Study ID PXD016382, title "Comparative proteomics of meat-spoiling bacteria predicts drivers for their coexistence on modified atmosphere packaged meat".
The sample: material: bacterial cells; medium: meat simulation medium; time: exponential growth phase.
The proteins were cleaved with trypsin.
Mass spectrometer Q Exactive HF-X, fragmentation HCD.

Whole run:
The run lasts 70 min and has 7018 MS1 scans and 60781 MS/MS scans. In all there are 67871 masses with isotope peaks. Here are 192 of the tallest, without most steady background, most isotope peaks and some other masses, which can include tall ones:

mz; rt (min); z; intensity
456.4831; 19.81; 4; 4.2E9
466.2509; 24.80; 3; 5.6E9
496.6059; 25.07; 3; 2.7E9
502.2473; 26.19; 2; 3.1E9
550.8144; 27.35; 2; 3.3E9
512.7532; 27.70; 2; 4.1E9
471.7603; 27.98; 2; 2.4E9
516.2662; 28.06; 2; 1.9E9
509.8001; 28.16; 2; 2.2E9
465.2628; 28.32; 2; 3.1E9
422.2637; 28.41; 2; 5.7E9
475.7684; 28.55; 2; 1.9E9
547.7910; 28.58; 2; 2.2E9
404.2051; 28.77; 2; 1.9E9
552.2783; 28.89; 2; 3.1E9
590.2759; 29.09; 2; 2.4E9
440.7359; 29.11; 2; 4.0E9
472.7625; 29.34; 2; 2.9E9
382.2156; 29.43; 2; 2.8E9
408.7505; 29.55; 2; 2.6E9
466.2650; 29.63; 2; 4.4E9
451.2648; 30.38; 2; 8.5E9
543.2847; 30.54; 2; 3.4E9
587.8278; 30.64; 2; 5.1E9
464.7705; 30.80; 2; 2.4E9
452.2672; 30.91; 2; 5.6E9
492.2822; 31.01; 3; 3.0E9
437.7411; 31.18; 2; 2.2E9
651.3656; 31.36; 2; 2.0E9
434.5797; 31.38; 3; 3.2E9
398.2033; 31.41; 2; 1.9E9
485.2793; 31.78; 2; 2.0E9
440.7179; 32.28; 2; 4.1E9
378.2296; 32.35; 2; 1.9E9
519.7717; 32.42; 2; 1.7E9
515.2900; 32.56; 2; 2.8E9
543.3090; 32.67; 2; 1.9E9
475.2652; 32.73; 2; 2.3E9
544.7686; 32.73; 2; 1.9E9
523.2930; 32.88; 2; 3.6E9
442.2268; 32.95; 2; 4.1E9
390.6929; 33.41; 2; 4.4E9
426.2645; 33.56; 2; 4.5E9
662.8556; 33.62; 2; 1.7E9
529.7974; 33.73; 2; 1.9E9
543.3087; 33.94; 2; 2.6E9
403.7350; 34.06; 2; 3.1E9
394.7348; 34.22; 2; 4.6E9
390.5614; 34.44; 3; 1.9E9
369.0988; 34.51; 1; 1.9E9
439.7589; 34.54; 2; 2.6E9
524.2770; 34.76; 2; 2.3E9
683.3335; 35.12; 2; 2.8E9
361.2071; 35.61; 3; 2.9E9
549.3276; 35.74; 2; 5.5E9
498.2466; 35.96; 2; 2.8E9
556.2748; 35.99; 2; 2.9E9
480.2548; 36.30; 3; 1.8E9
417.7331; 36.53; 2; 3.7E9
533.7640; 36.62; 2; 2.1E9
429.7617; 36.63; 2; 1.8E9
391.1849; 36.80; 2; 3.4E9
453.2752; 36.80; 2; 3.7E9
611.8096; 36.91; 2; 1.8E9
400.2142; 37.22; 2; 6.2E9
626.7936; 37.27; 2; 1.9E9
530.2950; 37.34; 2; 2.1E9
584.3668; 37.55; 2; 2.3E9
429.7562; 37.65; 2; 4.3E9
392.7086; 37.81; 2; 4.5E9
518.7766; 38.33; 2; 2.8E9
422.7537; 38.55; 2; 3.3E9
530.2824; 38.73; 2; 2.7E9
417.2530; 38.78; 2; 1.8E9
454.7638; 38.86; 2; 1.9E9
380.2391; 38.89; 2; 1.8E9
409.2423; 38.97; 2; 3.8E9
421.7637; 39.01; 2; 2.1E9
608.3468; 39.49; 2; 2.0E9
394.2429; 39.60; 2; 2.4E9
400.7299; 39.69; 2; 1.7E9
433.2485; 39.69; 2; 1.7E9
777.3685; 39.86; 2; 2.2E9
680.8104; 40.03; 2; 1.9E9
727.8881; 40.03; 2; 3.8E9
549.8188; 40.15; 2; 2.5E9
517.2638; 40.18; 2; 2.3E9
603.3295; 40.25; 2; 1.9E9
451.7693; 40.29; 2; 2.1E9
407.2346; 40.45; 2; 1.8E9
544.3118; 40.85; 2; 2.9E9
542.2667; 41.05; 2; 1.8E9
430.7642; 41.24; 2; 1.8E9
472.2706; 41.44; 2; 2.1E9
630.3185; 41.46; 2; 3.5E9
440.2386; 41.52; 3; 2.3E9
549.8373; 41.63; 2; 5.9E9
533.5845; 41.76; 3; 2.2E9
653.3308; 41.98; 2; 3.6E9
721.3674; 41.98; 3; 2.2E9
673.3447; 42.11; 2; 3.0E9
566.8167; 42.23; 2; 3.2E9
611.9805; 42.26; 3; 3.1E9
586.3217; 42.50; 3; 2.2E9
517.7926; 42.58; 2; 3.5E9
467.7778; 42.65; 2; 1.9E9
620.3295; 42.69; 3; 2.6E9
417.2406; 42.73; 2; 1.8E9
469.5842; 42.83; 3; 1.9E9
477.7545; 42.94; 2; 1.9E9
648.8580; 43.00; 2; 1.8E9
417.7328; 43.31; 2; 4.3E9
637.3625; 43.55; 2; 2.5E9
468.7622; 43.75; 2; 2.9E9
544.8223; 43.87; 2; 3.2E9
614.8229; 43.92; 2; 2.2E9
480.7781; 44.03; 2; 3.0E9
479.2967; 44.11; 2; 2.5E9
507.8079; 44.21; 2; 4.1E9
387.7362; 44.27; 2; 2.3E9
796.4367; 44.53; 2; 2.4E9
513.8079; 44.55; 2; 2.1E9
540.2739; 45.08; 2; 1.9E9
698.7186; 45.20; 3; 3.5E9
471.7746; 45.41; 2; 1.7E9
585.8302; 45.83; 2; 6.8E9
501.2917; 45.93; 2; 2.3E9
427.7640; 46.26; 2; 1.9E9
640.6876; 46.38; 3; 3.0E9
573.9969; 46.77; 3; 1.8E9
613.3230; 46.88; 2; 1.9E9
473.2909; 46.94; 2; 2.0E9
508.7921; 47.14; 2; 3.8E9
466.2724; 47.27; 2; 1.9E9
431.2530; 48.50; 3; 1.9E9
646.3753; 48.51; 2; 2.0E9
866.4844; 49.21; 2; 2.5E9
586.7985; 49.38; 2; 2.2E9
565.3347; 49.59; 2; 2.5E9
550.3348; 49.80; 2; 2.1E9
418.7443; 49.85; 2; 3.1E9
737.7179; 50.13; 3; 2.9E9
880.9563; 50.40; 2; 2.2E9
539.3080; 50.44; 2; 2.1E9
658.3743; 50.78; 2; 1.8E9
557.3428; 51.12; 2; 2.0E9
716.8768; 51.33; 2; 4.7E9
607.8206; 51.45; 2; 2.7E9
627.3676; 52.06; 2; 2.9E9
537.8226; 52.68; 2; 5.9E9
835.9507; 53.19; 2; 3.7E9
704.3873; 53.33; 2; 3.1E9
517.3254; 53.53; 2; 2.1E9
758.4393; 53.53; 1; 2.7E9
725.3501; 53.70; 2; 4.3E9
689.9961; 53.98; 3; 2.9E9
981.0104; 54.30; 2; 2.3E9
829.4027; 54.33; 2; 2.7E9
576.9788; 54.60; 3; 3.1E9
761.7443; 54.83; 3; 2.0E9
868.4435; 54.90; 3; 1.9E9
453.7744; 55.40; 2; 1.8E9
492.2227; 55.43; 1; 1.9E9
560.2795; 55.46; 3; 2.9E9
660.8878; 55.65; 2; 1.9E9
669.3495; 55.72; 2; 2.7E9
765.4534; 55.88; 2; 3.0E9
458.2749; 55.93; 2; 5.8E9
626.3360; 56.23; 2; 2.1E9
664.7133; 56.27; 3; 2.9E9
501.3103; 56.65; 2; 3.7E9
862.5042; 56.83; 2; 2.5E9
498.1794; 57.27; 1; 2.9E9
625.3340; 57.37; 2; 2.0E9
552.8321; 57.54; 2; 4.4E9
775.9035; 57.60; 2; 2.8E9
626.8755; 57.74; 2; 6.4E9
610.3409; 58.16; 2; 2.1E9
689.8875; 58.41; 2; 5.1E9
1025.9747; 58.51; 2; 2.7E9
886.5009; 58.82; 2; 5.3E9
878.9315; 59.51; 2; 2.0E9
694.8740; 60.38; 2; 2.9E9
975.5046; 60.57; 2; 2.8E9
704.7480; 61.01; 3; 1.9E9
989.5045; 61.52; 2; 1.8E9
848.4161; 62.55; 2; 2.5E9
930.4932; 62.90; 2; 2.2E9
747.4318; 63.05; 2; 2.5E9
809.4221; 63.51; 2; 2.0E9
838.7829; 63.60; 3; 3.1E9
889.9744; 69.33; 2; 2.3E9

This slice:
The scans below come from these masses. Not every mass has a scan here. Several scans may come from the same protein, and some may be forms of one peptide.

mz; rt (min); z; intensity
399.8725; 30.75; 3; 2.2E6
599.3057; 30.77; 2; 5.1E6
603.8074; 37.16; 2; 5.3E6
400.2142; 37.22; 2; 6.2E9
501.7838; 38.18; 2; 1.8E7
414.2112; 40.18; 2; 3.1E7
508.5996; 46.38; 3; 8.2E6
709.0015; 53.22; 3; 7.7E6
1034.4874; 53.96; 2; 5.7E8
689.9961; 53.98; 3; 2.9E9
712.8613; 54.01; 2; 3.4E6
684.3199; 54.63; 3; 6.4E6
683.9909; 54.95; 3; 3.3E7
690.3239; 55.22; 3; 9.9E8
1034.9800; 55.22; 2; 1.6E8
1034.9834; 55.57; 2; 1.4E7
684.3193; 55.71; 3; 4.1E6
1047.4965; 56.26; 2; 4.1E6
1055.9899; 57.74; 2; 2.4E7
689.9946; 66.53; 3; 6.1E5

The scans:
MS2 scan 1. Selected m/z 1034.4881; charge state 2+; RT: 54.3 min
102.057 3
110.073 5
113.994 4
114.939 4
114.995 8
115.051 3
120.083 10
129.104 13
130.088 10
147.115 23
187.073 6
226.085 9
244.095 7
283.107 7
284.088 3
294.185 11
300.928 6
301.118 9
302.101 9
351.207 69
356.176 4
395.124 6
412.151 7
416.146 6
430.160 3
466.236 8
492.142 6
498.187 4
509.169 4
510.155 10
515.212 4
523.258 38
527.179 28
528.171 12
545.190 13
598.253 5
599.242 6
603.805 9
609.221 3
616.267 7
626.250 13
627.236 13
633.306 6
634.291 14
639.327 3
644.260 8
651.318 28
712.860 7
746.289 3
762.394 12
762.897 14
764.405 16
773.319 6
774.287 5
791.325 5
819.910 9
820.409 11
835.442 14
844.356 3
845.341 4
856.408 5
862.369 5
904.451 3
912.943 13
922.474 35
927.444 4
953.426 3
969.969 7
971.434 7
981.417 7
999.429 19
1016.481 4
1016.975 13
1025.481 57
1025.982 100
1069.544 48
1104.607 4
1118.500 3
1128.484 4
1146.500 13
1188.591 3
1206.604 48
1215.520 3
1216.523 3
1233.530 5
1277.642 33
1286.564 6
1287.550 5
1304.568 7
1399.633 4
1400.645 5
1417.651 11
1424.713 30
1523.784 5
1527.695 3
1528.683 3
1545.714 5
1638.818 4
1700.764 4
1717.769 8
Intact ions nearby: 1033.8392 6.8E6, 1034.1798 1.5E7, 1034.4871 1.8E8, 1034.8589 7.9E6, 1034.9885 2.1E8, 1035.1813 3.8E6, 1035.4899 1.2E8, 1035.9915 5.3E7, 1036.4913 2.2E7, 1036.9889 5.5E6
Peak identities:
147.115 → y1 +K
294.185 → y2 +F
351.207 → y3 +G
466.236 → y4 +D
523.258 → y5 +G
651.318 → y6 +Q
764.405 → y7 +I
835.442 → y8 +A
922.474 → y9 +S
1069.544 → y10 +F
1206.604 → y11 +H
603.805 → y11²⁺
1277.642 → y12 +A
639.327 → y12²⁺
1424.713 → y13 +F
712.860 → y13²⁺
1523.784 → y14 +V
762.394 → y14²⁺
1638.818 → y15 +D
819.910 → y15²⁺
912.943 → y17²⁺ +GE
969.969 → y18²⁺ +N
244.095 → b2 +EN
301.118 → b3 +G
430.160 → b4 +E
545.190 → b5 +D
644.260 → b6 +V
791.325 → b7 +F
862.369 → b8 +A
999.429 → b9 +H
1146.500 → b10 +F
1233.530 → b11 +S
1304.568 → b12 +A
1417.651 → b13 +I
1545.714 → b14 +Q
1717.769 → b16 +GD
129.104 → y1-H2O
130.088 → y1-NH3
633.306 → y6-H2O
634.291 → y6-NH3
1188.591 → y11-H2O
226.085 → b2-H2O
283.107 → b3-H2O
284.088 → b3-NH3
412.151 → b4-H2O
527.179 → b5-H2O
626.250 → b6-H2O
627.236 → b6-NH3
773.319 → b7-H2O
844.356 → b8-H2O
845.341 → b8-NH3
981.417 → b9-H2O
1128.484 → b10-H2O
1215.520 → b11-H2O
1286.564 → b12-H2O
1287.550 → b12-NH3
1399.633 → b13-H2O
1527.695 → b14-H2O
1528.683 → b14-NH3
102.057 → a1
616.267 → a6
971.434 → a9
1118.500 → a10
1025.481 → precursor-H2O²⁺
1025.982 → precursor-NH3²⁺
187.073 → internal GE
302.101 → internal GED
356.176 → internal FAH
416.146 → internal NGED
110.073 → Imm-H
120.083 → Imm-F
762.897 → y14²⁺ iso1
820.409 → y15²⁺ iso1
1216.523 → b11-H2O iso1
1400.645 → b13-H2O iso1
Leading candidate: ENGEDVFAHFSAIQGDGFK 99%
Protein: Cold-shock protein (KII88_07250, A0AB35G037)

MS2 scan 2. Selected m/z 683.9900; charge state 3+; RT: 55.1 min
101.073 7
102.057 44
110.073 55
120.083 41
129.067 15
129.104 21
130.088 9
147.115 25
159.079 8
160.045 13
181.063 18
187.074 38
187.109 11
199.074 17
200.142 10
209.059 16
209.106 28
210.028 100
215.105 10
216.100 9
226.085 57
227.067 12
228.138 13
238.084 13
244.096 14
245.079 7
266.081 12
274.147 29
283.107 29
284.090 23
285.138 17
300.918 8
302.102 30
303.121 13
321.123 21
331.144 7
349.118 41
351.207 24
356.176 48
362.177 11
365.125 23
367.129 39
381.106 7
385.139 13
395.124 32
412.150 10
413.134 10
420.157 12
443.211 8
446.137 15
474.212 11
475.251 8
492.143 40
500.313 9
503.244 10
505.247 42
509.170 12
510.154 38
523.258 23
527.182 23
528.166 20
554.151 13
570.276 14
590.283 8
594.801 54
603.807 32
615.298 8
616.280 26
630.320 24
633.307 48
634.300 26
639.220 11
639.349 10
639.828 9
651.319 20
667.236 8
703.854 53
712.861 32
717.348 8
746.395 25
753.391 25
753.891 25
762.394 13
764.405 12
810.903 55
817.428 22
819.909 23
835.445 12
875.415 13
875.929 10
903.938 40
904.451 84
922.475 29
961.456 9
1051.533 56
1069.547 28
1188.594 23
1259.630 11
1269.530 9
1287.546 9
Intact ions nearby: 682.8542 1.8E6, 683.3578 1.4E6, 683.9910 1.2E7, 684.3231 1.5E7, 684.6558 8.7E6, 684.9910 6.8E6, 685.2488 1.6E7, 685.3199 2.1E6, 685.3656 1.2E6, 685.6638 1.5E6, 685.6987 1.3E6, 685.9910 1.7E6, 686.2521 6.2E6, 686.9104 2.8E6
Peak identities: nothing assigned
Leading candidate: none found

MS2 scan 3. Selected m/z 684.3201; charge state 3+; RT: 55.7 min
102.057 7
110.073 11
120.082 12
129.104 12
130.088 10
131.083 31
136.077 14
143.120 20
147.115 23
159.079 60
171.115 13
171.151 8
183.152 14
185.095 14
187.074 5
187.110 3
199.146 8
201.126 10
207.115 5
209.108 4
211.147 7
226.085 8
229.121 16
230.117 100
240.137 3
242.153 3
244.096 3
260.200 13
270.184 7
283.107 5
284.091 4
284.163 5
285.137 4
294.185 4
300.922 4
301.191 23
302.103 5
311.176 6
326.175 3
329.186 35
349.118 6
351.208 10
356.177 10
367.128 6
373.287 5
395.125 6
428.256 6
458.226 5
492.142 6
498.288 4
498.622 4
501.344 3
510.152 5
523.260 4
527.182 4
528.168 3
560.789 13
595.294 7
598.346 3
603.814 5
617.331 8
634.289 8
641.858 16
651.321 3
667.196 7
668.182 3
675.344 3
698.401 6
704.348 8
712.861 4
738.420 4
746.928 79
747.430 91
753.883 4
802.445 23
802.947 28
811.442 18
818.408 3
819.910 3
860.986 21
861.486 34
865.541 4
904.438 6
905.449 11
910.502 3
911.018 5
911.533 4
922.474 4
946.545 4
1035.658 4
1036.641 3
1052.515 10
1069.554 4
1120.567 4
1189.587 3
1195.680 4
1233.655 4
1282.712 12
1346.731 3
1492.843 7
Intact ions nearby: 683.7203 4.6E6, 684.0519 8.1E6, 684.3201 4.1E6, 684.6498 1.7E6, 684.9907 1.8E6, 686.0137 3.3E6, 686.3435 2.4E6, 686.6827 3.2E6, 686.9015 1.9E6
Peak identities: nothing assigned
Leading candidate: unassigned

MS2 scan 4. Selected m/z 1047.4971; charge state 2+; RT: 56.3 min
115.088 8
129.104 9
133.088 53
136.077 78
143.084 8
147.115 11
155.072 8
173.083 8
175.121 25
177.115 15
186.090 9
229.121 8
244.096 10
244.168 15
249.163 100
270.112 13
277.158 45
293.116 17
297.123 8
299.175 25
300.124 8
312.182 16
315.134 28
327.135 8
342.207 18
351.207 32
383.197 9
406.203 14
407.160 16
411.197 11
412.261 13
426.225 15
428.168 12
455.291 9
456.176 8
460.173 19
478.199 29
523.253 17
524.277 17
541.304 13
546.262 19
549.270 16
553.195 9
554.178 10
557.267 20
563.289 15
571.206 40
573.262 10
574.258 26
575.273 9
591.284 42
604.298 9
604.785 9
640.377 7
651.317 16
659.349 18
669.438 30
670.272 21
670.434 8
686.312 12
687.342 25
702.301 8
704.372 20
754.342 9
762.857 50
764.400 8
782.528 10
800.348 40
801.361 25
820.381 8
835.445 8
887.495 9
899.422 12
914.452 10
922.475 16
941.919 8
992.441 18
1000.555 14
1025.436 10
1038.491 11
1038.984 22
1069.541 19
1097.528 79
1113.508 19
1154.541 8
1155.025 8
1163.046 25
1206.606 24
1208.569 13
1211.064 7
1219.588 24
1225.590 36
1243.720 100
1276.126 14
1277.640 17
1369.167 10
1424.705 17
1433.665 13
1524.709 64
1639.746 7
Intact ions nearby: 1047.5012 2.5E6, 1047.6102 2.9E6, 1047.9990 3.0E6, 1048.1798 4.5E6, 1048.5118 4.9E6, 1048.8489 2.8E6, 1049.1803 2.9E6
Relative to scan 1, the neutral mass is about 26.02 Da heavier. Recurring here: that scan's y6, y7, y8, y9, y10, y11, y12 and y13. Moved by the same mass: that scan's b2 to 270.112, b3 to 327.135, b4 to 456.176, b5 to 571.206, b6 to 670.272.
Peak identities:
147.115 → y1 +K
351.207 → y3 +GF
523.253 → y5 +GD
651.317 → y6 +Q
764.400 → y7 +I
835.445 → y8 +A
922.475 → y9 +S
1069.541 → y10 +F
1206.606 → y11 +H
1277.640 → y12 +A
1424.705 → y13 +F
270.112 → b2 +(+26.02)-EN
327.135 → b3 +G
456.176 → b4 +E
571.206 → b5 +D
670.272 → b6 +V
1025.436 → b9 +FAH
129.104 → y1-H2O
277.158 → y2-NH3
553.195 → b5-H2O
554.178 → b5-NH3
1038.491 → precursor-H2O²⁺
1038.984 → precursor-NH3²⁺
Leading candidate: (+26.02)-ENGEDVFAHFSAIQGDGFK 90%
Protein: Cold-shock protein (KII88_07250, A0AB35G037)

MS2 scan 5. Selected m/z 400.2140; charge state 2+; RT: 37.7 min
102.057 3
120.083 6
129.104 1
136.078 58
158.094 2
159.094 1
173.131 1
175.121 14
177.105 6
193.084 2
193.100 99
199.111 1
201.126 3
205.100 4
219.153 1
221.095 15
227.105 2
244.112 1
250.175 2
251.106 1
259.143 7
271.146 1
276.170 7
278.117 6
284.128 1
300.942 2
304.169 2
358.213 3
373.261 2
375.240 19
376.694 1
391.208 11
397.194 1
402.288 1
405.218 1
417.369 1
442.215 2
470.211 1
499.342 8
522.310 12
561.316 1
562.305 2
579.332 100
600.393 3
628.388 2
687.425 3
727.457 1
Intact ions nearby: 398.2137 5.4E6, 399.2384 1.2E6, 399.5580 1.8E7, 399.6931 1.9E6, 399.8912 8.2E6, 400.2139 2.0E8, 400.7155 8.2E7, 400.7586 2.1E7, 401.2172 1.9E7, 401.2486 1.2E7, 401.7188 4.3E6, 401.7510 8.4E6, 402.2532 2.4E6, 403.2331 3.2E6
Peak identities:
175.121 → y1 +R
276.170 → y2 +T
375.240 → y3 +V
522.310 → y4 +F
579.332 → y5 +G
221.095 → b2 +GY
278.117 → b3 +G
158.094 → y1-NH3
259.143 → y2-NH3
358.213 → y3-NH3
561.316 → y5-H2O
562.305 → y5-NH3
193.100 → a2
391.208 → precursor-H2O²⁺
173.131 → internal VT-CO
177.105 → internal GF-CO
201.126 → internal VT
205.100 → internal GF
304.169 → internal GFV
405.218 → internal GFVT
120.083 → Imm-F
136.078 → Imm-Y
Leading candidate: GYGFVTR 99%
Protein: Cold-shock protein (KII88_07250, A0AB35G037)

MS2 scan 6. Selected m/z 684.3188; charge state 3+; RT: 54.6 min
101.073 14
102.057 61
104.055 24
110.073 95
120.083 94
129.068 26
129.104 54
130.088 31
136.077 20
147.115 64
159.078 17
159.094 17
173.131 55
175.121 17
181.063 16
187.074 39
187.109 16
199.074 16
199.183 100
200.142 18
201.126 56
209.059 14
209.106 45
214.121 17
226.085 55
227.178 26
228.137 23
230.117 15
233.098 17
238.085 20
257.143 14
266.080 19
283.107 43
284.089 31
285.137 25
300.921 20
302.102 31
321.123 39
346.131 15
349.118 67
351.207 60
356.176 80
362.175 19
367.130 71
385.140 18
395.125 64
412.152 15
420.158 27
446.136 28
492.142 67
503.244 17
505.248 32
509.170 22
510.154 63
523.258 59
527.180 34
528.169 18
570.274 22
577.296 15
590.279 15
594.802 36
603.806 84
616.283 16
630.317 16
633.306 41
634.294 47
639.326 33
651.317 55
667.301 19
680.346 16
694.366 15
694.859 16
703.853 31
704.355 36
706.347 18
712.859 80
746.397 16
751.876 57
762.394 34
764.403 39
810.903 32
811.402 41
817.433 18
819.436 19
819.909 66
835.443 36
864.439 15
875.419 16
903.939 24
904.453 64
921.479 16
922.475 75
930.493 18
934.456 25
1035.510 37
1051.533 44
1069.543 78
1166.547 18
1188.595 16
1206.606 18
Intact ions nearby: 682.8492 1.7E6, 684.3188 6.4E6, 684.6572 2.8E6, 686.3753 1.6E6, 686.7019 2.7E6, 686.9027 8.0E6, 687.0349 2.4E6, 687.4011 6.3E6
Against scan 1, the neutral mass is about 17.03 Da lighter. Recurring here: scan 1's y9, y10, y11, y11²⁺, y12²⁺, y13²⁺, y14²⁺ and y15²⁺. Shifted by that mass: that scan's b3 to 284.089, b5 to 528.169.
Peak identities:
147.115 → y1 +K
351.207 → y3 +GF
523.258 → y5 +GD
651.317 → y6 +Q
764.403 → y7 +I
835.443 → y8 +A
922.475 → y9 +S
1069.543 → y10 +F
1206.606 → y11 +H
603.806 → y11²⁺
639.326 → y12²⁺ +A
712.859 → y13²⁺ +F
762.394 → y14²⁺ +V
819.909 → y15²⁺ +D
284.089 → b3 +EN(-17.03)G
528.169 → b5 +ED
129.104 → y1-H2O
130.088 → y1-NH3
505.248 → y5-H2O
633.306 → y6-H2O
634.294 → y6-NH3
746.397 → y7-H2O
817.433 → y8-H2O
1051.533 → y10-H2O
1188.595 → y11-H2O
594.802 → y11-H2O²⁺
630.317 → y12-H2O²⁺
703.853 → y13-H2O²⁺
810.903 → y15-H2O²⁺
811.402 → y15-NH3²⁺
875.419 → y16-H2O²⁺
903.939 → y17-H2O²⁺
209.059 → b2-H2O
266.080 → b3-H2O
395.125 → b4-H2O
510.154 → b5-H2O
102.057 → a1
199.074 → a2
159.078 → internal SA
187.074 → internal GE
209.106 → internal AH
257.143 → internal HF-CO
285.137 → internal HF
302.102 → internal GED
356.176 → internal FAH
362.175 → internal DVF
503.244 → internal FAHF
101.073 → Imm-Q
110.073 → Imm-H
120.083 → Imm-F
704.355 → y13-H2O²⁺ iso1
Leading candidate: EN(-17.03)GEDVFAHFSAIQGDGFK 70%
Protein: Cold-shock protein (KII88_07250, A0AB35G037), if the peptide is right

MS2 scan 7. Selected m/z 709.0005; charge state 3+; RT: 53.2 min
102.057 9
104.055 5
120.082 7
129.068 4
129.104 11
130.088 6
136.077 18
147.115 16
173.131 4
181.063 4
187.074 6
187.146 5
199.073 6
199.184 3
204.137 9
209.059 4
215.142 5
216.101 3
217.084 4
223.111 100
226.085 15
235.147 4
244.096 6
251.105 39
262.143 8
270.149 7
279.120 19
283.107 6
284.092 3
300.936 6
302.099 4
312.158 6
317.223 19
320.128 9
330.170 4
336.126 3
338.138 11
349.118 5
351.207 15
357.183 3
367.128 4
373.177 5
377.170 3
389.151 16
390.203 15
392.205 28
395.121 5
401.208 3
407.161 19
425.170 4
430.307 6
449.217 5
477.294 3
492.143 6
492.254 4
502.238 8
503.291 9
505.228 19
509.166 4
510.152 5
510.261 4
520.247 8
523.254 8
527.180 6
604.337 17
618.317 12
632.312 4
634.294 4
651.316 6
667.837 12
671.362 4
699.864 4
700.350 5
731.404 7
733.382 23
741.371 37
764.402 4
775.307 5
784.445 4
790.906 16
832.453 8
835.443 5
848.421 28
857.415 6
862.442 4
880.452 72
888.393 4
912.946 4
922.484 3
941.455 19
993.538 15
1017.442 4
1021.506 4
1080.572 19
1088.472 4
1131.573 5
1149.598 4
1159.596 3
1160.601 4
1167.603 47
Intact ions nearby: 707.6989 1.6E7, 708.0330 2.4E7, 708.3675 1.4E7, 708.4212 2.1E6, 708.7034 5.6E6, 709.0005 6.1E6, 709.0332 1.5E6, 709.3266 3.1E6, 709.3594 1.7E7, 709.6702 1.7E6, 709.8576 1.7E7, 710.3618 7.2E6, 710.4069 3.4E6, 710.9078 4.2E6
Relative to scan 1, this peptide measures about 57.02 Da heavier. Shared peaks include scan 1's b2, y1, y3, y5, y6, y7 and y8. Shifted by that mass, divided by the ion's charge: that scan's y11²⁺ to 632.312, y12²⁺ to 667.837, y13²⁺ to 741.371, y14²⁺ to 790.906, y15²⁺ to 848.421.
Peak identities:
147.115 → y1 +K
351.207 → y3 +GF
523.254 → y5 +GD
651.316 → y6 +Q
764.402 → y7 +I
835.443 → y8 +A
632.312 → y11²⁺ +H(+57.02)FS
667.837 → y12²⁺ +A
741.371 → y13²⁺ +F
790.906 → y14²⁺ +V
848.421 → y15²⁺ +D
912.946 → y16²⁺ +E
941.455 → y17²⁺ +G
244.096 → b2 +EN
129.104 → y1-H2O
130.088 → y1-NH3
634.294 → y6-NH3
226.085 → b2-H2O
283.107 → b3-H2O
284.092 → b3-NH3
527.180 → b5-H2O
102.057 → a1
216.101 → a2
320.128 → internal DGF
120.082 → Imm-F
Leading candidate: ENGEDVFAH(+57.02)FSAIQGDGFK 70%
Protein: Cold-shock protein (KII88_07250, A0AB35G037), if the peptide is right

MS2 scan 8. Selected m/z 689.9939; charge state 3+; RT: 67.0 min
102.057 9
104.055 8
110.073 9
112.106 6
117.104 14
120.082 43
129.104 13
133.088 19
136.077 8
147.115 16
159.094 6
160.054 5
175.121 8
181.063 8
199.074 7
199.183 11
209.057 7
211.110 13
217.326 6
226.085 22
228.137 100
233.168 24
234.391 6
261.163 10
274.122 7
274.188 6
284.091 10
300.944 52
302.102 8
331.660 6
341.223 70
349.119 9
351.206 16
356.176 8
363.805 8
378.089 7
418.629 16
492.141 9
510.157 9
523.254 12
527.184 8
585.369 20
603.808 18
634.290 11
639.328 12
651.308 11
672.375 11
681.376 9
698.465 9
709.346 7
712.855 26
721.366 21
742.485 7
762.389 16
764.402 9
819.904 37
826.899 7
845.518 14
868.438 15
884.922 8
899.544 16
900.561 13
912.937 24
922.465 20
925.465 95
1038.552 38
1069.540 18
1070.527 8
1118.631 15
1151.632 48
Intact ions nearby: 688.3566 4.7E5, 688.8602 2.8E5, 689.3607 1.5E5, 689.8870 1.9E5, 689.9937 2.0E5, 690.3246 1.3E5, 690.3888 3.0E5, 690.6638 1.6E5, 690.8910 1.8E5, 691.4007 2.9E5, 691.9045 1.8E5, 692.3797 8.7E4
Same neutral mass as scan 1, in a different charge state, but 13 min later. Shared peaks include scan 1's y9, y10, y11²⁺, y12²⁺, y13²⁺, y14²⁺, y15²⁺ and y17²⁺.
Peak identities:
147.115 → y1 +K
351.206 → y3 +GF
523.254 → y5 +GD
651.308 → y6 +Q
764.402 → y7 +I
922.465 → y9 +SA
1069.540 → y10 +F
603.808 → y11²⁺ +H
639.328 → y12²⁺ +A
712.855 → y13²⁺ +F
762.389 → y14²⁺ +V
819.904 → y15²⁺ +D
912.937 → y17²⁺ +GE
129.104 → y1-H2O
634.290 → y6-NH3
226.085 → b2-H2O
284.091 → b3-NH3
527.184 → b5-H2O
102.057 → a1
302.102 → internal GED
356.176 → internal FAH
110.073 → Imm-H
120.082 → Imm-F
Leading candidate: ENGEDVFAHFSAIQGDGFK 99%
Protein: Cold-shock protein (KII88_07250, A0AB35G037)

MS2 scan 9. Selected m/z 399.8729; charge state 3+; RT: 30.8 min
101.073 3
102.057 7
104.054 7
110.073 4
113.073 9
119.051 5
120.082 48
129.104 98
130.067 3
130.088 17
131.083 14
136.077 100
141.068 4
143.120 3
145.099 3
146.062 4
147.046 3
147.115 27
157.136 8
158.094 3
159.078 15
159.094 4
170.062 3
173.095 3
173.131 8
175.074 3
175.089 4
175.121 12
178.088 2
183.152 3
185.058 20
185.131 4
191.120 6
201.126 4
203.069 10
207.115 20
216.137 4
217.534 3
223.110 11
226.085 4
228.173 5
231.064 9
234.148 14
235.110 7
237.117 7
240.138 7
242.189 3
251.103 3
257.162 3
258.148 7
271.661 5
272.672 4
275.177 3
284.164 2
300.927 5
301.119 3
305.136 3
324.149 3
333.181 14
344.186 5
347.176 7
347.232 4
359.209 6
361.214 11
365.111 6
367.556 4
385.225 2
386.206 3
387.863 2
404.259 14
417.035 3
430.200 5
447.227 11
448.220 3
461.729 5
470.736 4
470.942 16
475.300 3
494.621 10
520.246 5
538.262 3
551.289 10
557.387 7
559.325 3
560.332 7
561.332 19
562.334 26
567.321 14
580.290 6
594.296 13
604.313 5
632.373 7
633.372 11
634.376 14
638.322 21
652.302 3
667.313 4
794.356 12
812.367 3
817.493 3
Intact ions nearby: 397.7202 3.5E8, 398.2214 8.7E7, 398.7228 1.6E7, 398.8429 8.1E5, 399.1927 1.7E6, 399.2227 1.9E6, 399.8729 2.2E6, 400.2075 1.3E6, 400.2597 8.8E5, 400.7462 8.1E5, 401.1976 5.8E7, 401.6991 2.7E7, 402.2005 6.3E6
Peak identities:
147.115 → y1 +K
333.181 → y3 +GE
447.227 → y4 +N
594.296 → y5 +F
812.367 → y6 +W(+31.99)
470.736 → y7²⁺ +K
159.078 → b2 +GT
258.148 → b3 +V
604.313 → b5 +KW(+31.99)
461.729 → b8²⁺ +FNG
129.104 → y1-H2O
130.088 → y1-NH3
130.067 → y2-NH3²⁺
430.200 → y4-NH3
794.356 → y6-H2O
141.068 → b2-H2O
240.138 → b3-H2O
131.083 → a2
301.119 → internal NGE
102.057 → Imm-E
120.082 → Imm-F
159.094 → Imm-W
Leading candidate: GTVKW(+31.99)FNGEK 90%
Protein: Cold-shock protein (KII88_07250, A0AB35G037)

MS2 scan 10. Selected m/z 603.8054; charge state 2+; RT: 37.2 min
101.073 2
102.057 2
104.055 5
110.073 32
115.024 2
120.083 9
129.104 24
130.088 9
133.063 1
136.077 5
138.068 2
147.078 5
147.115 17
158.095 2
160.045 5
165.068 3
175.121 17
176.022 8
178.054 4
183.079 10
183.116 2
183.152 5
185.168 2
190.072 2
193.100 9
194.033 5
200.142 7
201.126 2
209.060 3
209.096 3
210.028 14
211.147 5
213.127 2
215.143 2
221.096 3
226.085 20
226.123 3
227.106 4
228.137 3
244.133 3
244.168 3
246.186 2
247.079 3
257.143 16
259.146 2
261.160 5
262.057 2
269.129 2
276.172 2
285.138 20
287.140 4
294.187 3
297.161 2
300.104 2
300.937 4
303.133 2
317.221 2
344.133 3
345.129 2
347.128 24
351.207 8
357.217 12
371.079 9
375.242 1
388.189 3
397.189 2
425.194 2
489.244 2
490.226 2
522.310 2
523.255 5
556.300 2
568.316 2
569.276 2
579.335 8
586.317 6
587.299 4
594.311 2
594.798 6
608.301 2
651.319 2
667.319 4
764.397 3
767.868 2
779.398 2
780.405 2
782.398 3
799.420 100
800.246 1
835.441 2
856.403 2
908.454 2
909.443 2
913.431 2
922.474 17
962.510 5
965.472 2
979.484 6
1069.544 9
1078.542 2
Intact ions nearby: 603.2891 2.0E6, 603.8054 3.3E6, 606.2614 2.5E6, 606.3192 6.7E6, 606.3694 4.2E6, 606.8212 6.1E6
Against scan 8, the neutral mass is about 861.36 Da lighter. The peaks in common include scan 8's y1, y3, y5, y6, y7, y9 and y10.
Peak identities:
147.115 → y1 +K
294.187 → y2 +F
351.207 → y3 +G
523.255 → y5 +GD
651.319 → y6 +Q
764.397 → y7 +I
835.441 → y8 +A
922.474 → y9 +S
1069.544 → y10 +F
285.138 → b2 +HF
556.300 → b5 +SAI
856.403 → b8 +QGD
913.431 → b9 +G
129.104 → y1-H2O
130.088 → y1-NH3
276.172 → y2-H2O
425.194 → b4-H2O
667.319 → b6-NH3
257.143 → a2
594.798 → precursor-H2O²⁺
101.073 → Imm-Q
110.073 → Imm-H
120.083 → Imm-F
Leading candidate: HFSAIQGDGFK 99%
Protein: Cold-shock protein (KII88_07250, A0AB35G037)

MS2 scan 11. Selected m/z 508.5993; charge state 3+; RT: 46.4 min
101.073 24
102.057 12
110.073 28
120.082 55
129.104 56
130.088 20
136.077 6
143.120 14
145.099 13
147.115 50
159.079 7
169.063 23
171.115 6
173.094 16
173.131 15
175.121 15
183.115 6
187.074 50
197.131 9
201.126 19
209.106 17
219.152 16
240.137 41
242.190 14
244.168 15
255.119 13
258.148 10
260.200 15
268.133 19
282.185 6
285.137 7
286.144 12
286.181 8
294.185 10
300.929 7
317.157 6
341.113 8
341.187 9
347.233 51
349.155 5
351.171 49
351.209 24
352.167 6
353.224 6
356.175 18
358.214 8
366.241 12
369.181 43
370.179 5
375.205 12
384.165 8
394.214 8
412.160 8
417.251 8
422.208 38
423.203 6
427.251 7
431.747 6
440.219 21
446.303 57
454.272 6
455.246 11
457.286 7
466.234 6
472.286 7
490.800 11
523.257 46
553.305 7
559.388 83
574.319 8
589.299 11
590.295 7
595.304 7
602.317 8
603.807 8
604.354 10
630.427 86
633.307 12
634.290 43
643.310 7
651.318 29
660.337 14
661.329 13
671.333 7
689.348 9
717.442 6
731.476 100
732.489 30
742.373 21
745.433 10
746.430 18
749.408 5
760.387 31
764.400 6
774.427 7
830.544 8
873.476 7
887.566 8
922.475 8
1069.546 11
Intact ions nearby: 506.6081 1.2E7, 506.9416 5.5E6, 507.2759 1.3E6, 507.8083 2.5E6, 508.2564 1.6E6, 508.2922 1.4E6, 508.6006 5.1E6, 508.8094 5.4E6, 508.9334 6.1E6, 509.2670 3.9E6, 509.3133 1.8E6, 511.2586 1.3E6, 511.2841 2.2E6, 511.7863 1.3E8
Relative to scan 10, the neutral mass is about 317.18 Da heavier. Recurring here: that scan's y1, y2, y3, y5, y6, y7, y9 and y10. Shifted by that mass: that scan's b2 to 602.317 (b5 here), b5 to 873.476 (b8 here).
Peak identities:
147.115 → y1 +K
294.185 → y2 +F
351.209 → y3 +G
466.234 → y4 +D
523.257 → y5 +G
651.318 → y6 +Q
764.400 → y7 +I
922.475 → y9 +SA
1069.546 → y10 +F
603.807 → y11²⁺ +H
455.246 → b4
602.317 → b5 +F
689.348 → b6 +S
760.387 → b7 +A
873.476 → b8 +I
129.104 → y1-H2O
130.088 → y1-NH3
633.307 → y6-H2O
634.290 → y6-NH3
317.157 → y6-H2O²⁺
671.333 → b6-H2O
742.373 → b7-H2O
219.152 → a2
427.251 → a4
574.319 → a5
356.175 → internal FAH
101.073 → Imm-Q
110.073 → Imm-H
120.082 → Imm-F
Leading candidate: VFAHFSAIQGDGFK 99%
Protein: Cold-shock protein (KII88_07250, A0AB35G037)

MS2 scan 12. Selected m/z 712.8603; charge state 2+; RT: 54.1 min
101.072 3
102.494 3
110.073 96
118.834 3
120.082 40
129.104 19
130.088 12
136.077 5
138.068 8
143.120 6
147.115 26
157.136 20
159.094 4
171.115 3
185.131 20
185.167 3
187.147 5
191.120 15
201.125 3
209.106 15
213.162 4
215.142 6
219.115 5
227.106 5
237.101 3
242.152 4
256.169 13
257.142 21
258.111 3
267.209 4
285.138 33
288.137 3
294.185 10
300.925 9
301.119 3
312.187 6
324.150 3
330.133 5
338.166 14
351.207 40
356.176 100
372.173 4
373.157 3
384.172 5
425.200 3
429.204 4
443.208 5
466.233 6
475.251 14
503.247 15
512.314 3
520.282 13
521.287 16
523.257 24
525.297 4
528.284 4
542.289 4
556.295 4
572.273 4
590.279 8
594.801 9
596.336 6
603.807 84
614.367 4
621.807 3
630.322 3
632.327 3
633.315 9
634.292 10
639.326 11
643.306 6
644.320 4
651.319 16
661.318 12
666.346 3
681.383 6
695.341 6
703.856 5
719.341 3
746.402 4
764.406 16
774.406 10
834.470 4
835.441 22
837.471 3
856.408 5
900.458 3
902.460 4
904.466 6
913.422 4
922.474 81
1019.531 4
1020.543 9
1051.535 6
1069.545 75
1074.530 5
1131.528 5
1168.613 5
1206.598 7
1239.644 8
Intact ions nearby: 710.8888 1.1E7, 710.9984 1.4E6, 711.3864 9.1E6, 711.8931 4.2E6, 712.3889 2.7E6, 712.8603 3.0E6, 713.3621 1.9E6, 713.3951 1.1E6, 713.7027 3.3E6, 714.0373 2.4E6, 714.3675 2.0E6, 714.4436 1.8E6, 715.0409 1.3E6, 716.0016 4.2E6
Compared with scan 11, the neutral mass is about 99.07 Da lighter. Shared peaks include scan 11's y3, y4, y5, y6, y7, y9, y10 and y11²⁺. Moved by the same mass: that scan's b4 to 356.176 (b3 here), b5 to 503.247 (b4 here), b6 to 590.279 (b5 here), b7 to 661.318 (b6 here), b8 to 774.406 (b7 here).
Peak identities:
147.115 → y1 +K
294.185 → y2 +F
351.207 → y3 +G
466.233 → y4 +D
523.257 → y5 +G
651.319 → y6 +Q
764.406 → y7 +I
835.441 → y8 +A
922.474 → y9 +S
1069.545 → y10 +F
1206.598 → y11 +H
603.807 → y11²⁺
639.326 → y12²⁺ +A
219.115 → b2 +FA
356.176 → b3 +H
503.247 → b4 +F
590.279 → b5 +S
661.318 → b6 +A
774.406 → b7 +I
902.460 → b8 +Q
1131.528 → b11 +GDG
129.104 → y1-H2O
130.088 → y1-NH3
634.292 → y6-NH3
904.466 → y9-H2O
1051.535 → y10-H2O
594.801 → y11-H2O²⁺
630.322 → y12-H2O²⁺
338.166 → b3-H2O
572.273 → b5-H2O
643.306 → b6-H2O
191.120 → a2
475.251 → a4
746.402 → a7
703.856 → precursor-H2O²⁺
157.136 → internal AI-CO
185.131 → internal AI
209.106 → internal AH
242.152 → internal IQ
257.142 → internal HF-CO
285.138 → internal HF
301.119 → internal QGD
372.173 → internal HFS
443.208 → internal AHFS
101.072 → Imm-Q
110.073 → Imm-H
120.082 → Imm-F
Leading candidate: FAHFSAIQGDGFK 99%
Protein: Cold-shock protein (KII88_07250, A0AB35G037)

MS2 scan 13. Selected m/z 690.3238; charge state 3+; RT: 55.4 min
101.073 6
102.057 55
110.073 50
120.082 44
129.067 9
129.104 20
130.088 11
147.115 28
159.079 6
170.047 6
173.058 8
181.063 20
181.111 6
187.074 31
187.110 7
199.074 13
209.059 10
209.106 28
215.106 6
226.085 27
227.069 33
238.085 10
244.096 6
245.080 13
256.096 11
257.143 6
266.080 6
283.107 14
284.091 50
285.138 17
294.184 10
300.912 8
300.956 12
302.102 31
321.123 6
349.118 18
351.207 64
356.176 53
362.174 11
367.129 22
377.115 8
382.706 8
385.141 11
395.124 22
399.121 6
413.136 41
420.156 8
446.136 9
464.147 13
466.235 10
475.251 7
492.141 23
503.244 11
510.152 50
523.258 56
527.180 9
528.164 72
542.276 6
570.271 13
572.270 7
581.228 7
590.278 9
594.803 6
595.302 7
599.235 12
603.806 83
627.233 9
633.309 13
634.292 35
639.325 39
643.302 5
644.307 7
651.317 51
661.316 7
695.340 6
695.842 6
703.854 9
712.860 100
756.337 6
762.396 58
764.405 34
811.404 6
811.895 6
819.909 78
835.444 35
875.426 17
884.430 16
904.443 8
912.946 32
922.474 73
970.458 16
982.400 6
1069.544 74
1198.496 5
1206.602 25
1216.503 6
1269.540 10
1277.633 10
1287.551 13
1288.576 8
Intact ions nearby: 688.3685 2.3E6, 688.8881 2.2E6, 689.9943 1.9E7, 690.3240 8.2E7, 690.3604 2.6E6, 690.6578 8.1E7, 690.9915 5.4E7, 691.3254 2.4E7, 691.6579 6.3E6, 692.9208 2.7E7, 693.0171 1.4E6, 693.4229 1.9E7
Compared with scan 1, the neutral mass is about 0.99 Da heavier. The peaks in common include scan 1's y11, y11²⁺, y12, y12²⁺, y13²⁺, y14²⁺, y15²⁺ and y17²⁺. Moved by the same mass, divided by the ion's charge: scan 1's b2 to 245.080, b3 to 302.102, y18²⁺ to 970.458.
Peak identities:
147.115 → y1 +K
294.184 → y2 +F
351.207 → y3 +G
466.235 → y4 +D
523.258 → y5 +G
651.317 → y6 +Q
764.405 → y7 +I
382.706 → y7²⁺
835.444 → y8 +A
922.474 → y9 +S
1069.544 → y10 +F
1206.602 → y11 +H
603.806 → y11²⁺
1277.633 → y12 +A
639.325 → y12²⁺
712.860 → y13²⁺ +F
762.396 → y14²⁺ +V
819.909 → y15²⁺ +D
884.430 → y16²⁺ +E
912.946 → y17²⁺ +G
970.458 → y18²⁺ +N(+0.98)
245.080 → b2 +EN(+0.98)
302.102 → b3 +G
129.104 → y1-H2O
130.088 → y1-NH3
633.309 → y6-H2O
634.292 → y6-NH3
594.803 → y11-H2O²⁺
703.854 → y13-H2O²⁺
811.404 → y15-NH3²⁺
875.426 → y16-H2O²⁺
227.069 → b2-H2O
284.091 → b3-H2O
413.136 → b4-H2O
528.164 → b5-H2O
627.233 → b6-H2O
982.400 → b9-H2O
1216.503 → b11-H2O
1287.551 → b12-H2O
102.057 → a1
159.079 → internal SA
173.058 → internal N(+0.98)G
181.111 → internal AH-CO
187.074 → internal GE
187.110 → internal DV-CO
209.106 → internal AH
215.106 → internal DV
257.143 → internal HF-CO
285.138 → internal HF
356.176 → internal FAH
362.174 → internal DVF
503.244 → internal FAHF
101.073 → Imm-Q
110.073 → Imm-H
120.082 → Imm-F
595.302 → y11-H2O²⁺ iso1
Leading candidate: EN(+0.98)GEDVFAHFSAIQGDGFK 98%
Protein: Cold-shock protein (KII88_07250, A0AB35G037)

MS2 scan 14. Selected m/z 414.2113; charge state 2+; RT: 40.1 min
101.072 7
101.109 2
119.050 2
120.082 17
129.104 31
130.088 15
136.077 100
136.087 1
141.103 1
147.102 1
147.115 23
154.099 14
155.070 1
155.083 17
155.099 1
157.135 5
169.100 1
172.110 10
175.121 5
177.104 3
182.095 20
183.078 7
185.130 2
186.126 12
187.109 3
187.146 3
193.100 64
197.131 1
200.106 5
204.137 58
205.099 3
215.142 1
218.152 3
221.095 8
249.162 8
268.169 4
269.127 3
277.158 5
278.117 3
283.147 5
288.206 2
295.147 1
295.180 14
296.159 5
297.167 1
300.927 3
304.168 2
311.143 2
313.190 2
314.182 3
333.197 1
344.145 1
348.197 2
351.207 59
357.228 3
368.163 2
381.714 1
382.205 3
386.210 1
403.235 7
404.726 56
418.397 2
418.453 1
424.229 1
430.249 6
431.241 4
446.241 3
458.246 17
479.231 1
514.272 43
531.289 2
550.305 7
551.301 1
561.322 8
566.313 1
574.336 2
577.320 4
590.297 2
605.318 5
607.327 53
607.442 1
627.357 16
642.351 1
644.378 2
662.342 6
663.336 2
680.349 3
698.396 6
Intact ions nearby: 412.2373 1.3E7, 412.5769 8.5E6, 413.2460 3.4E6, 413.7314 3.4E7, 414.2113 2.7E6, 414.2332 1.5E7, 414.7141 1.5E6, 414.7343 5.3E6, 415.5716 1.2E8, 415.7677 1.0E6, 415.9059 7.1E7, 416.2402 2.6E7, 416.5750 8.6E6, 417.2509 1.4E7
Relative to scan 5, this peptide measures about 27.99 Da heavier. Recurring here: that scan's b2, b3 and y1. Moved by the same mass: scan 5's y2 to 304.168, y3 to 403.235, y4 to 550.305, y5 to 607.327.
Peak identities:
175.121 → y1 +R
304.168 → y2 +T(+27.99)
403.235 → y3 +V
550.305 → y4 +F
607.327 → y5 +G
221.095 → b2 +GY
278.117 → b3 +G
386.210 → y3-NH3
590.297 → y5-NH3
193.100 → a2
368.163 → internal YGF
120.082 → Imm-F
136.077 → Imm-Y
Leading candidate: GYGFVT(+27.99)R 60%
Protein: Cold-shock protein (KII88_07250, A0AB35G037), if the peptide is right

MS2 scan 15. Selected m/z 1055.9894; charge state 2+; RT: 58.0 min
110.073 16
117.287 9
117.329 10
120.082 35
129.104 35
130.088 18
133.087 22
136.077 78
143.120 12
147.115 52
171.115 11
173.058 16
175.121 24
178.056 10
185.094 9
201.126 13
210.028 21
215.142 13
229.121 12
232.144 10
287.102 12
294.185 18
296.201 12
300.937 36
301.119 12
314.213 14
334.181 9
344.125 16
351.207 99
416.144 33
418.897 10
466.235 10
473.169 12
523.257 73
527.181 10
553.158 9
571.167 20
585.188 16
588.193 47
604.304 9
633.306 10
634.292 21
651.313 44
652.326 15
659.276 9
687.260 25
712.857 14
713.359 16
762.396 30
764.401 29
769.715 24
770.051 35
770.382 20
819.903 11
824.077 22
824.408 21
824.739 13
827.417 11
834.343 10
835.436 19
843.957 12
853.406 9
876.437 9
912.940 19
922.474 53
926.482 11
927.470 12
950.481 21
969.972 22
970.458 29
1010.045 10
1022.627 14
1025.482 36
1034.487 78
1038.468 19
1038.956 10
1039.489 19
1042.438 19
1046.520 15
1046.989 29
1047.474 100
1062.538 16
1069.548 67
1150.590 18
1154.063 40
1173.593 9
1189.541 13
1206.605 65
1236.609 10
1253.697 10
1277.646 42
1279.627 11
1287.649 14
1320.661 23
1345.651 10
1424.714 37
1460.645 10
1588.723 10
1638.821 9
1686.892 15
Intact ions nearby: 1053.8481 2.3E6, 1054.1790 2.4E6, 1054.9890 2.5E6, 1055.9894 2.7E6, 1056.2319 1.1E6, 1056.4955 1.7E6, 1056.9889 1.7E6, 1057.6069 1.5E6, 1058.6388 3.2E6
Relative to scan 1, this peptide measures about 43.00 Da heavier. The peaks in common include scan 1's y12, y13, y13²⁺, y14²⁺, y15, y15²⁺, y17²⁺ and y18²⁺. Shifted by that mass: that scan's b2 to 287.102, b3 to 344.125, b4 to 473.169, b5 to 588.193, b6 to 687.260.
Peak identities:
147.115 → y1 +K
294.185 → y2 +F
351.207 → y3 +G
466.235 → y4 +D
523.257 → y5 +G
651.313 → y6 +Q
764.401 → y7 +I
835.436 → y8 +A
922.474 → y9 +S
1069.548 → y10 +F
1206.605 → y11 +H
1277.646 → y12 +A
1424.714 → y13 +F
712.857 → y13²⁺
762.396 → y14²⁺ +V
1638.821 → y15 +D
819.903 → y15²⁺
912.940 → y17²⁺ +GE
969.972 → y18²⁺ +N
173.058 → b1 +(+43.01)-E
287.102 → b2 +N
344.125 → b3 +G
473.169 → b4 +E
588.193 → b5 +D
687.260 → b6 +V
834.343 → b7 +F
1042.438 → b9 +AH
1460.645 → b13
1588.723 → b14 +Q
129.104 → y1-H2O
130.088 → y1-NH3
334.181 → y3-NH3
633.306 → y6-H2O
634.292 → y6-NH3
571.167 → b5-NH3
659.276 → a6
1046.989 → precursor-H2O²⁺
1047.474 → precursor-NH3²⁺
301.119 → internal NGE
416.144 → internal NGED
110.073 → Imm-H
120.082 → Imm-F
713.359 → y13²⁺ iso1
Leading candidate: (+43.01)-ENGEDVFAHFSAIQGDGFK 90%
Protein: Cold-shock protein (KII88_07250, A0AB35G037)

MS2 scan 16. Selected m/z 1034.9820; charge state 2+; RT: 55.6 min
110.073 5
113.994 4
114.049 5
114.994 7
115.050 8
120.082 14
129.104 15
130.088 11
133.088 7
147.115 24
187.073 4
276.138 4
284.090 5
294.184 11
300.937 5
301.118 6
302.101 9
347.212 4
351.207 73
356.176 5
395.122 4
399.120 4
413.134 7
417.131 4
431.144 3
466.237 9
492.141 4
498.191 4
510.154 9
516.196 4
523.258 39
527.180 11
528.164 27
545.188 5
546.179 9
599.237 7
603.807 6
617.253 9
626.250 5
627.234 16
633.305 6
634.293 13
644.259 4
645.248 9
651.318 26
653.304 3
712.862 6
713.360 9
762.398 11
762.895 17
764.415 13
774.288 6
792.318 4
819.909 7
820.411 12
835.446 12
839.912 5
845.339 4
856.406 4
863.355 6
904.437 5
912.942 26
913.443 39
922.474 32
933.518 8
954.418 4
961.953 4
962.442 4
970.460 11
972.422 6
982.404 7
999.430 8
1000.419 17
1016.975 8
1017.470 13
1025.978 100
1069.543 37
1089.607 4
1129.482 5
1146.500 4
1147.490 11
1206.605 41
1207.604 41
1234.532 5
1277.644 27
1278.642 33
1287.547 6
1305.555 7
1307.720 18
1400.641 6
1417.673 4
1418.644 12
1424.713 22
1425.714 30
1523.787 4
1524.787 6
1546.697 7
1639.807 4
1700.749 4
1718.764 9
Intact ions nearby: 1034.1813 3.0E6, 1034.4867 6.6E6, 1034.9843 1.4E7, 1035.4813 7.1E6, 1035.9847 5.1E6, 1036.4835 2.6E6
The same neutral mass as scan 13, in a different charge state and at about the same time. Shared peaks include scan 13's y11, y11²⁺, y12, y13²⁺, y14²⁺, y15²⁺, y17²⁺ and y18²⁺.
Peak identities:
147.115 → y1 +K
294.184 → y2 +F
351.207 → y3 +G
466.237 → y4 +D
523.258 → y5 +G
651.318 → y6 +Q
835.446 → y8 +AI
922.474 → y9 +S
1069.543 → y10 +F
1206.605 → y11 +H
603.807 → y11²⁺
1277.644 → y12 +A
1424.713 → y13 +F
712.862 → y13²⁺
1523.787 → y14 +V
762.398 → y14²⁺
819.909 → y15²⁺ +D
912.942 → y17²⁺ +GE
970.460 → y18²⁺ +N(+0.98)
302.101 → b3 +EN(+0.98)G
431.144 → b4 +E
546.179 → b5 +D
645.248 → b6 +V
792.318 → b7 +F
863.355 → b8 +A
1000.419 → b9 +H
1147.490 → b10 +F
1234.532 → b11 +S
1305.555 → b12 +A
1418.644 → b13 +I
1546.697 → b14 +Q
1718.764 → b16 +GD
129.104 → y1-H2O
130.088 → y1-NH3
633.305 → y6-H2O
634.293 → y6-NH3
904.437 → y17-NH3²⁺
961.953 → y18-NH3²⁺
284.090 → b3-H2O
413.134 → b4-H2O
528.164 → b5-H2O
627.234 → b6-H2O
845.339 → b8-H2O
982.404 → b9-H2O
1129.482 → b10-H2O
1287.547 → b12-H2O
1400.641 → b13-H2O
1700.749 → b16-H2O
617.253 → a6
972.422 → a9
1025.978 → precursor-H2O²⁺
187.073 → internal GE
301.118 → internal QGD
356.176 → internal FAH
417.131 → internal N(+0.98)GED
110.073 → Imm-H
120.082 → Imm-F
713.360 → y13²⁺ iso1
762.895 → y14²⁺ iso1
820.411 → y15²⁺ iso1
913.443 → y17²⁺ iso1
1207.604 → y11 iso1
1278.642 → y12 iso1
1425.714 → y13 iso1
1524.787 → y14 iso1
Leading candidate: EN(+0.98)GEDVFAHFSAIQGDGFK 98%
Protein: Cold-shock protein (KII88_07250, A0AB35G037)

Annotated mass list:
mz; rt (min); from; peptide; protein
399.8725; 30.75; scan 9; GTVKW(+31.99)FNGEK; Cold-shock protein (A0AB35G037)
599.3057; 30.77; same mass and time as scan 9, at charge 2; GTVKW(+31.99)FNGEK; Cold-shock protein (A0AB35G037)
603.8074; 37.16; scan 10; HFSAIQGDGFK; Cold-shock protein (A0AB35G037)
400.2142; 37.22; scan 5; GYGFVTR; Cold-shock protein (A0AB35G037)
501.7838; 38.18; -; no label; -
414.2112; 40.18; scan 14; GYGFVT(+27.99)R (uncertain); Cold-shock protein (A0AB35G037), if the peptide is right
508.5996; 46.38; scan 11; VFAHFSAIQGDGFK; Cold-shock protein (A0AB35G037)
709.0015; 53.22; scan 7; ENGEDVFAH(+57.02)FSAIQGDGFK (uncertain); Cold-shock protein (A0AB35G037), if the peptide is right
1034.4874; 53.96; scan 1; ENGEDVFAHFSAIQGDGFK; Cold-shock protein (A0AB35G037)
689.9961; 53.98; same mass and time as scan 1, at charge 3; ENGEDVFAHFSAIQGDGFK; Cold-shock protein (A0AB35G037)
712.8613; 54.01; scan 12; FAHFSAIQGDGFK; Cold-shock protein (A0AB35G037)
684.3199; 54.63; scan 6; EN(-17.03)GEDVFAHFSAIQGDGFK (uncertain); Cold-shock protein (A0AB35G037), if the peptide is right
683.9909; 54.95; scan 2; no label; -
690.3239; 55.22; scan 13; EN(+0.98)GEDVFAHFSAIQGDGFK; Cold-shock protein (A0AB35G037)
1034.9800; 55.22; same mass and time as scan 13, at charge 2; EN(+0.98)GEDVFAHFSAIQGDGFK; Cold-shock protein (A0AB35G037)
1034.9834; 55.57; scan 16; EN(+0.98)GEDVFAHFSAIQGDGFK; Cold-shock protein (A0AB35G037)
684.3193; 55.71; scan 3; no label; -
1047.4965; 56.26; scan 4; (+26.02)-ENGEDVFAHFSAIQGDGFK; Cold-shock protein (A0AB35G037)
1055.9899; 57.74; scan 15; (+43.01)-ENGEDVFAHFSAIQGDGFK; Cold-shock protein (A0AB35G037)
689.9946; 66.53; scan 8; ENGEDVFAHFSAIQGDGFK; Cold-shock protein (A0AB35G037)

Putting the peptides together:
- Scans 1, 4, 5, 8, 9, 10, 11, 12, 13, 15 and 16: 6 peptides of Cold-shock protein (KII88_07250, A0AB35G037). These scans cover residues 4-39 of its 66 residues. Scans 6, 7 and 14 may belong here too.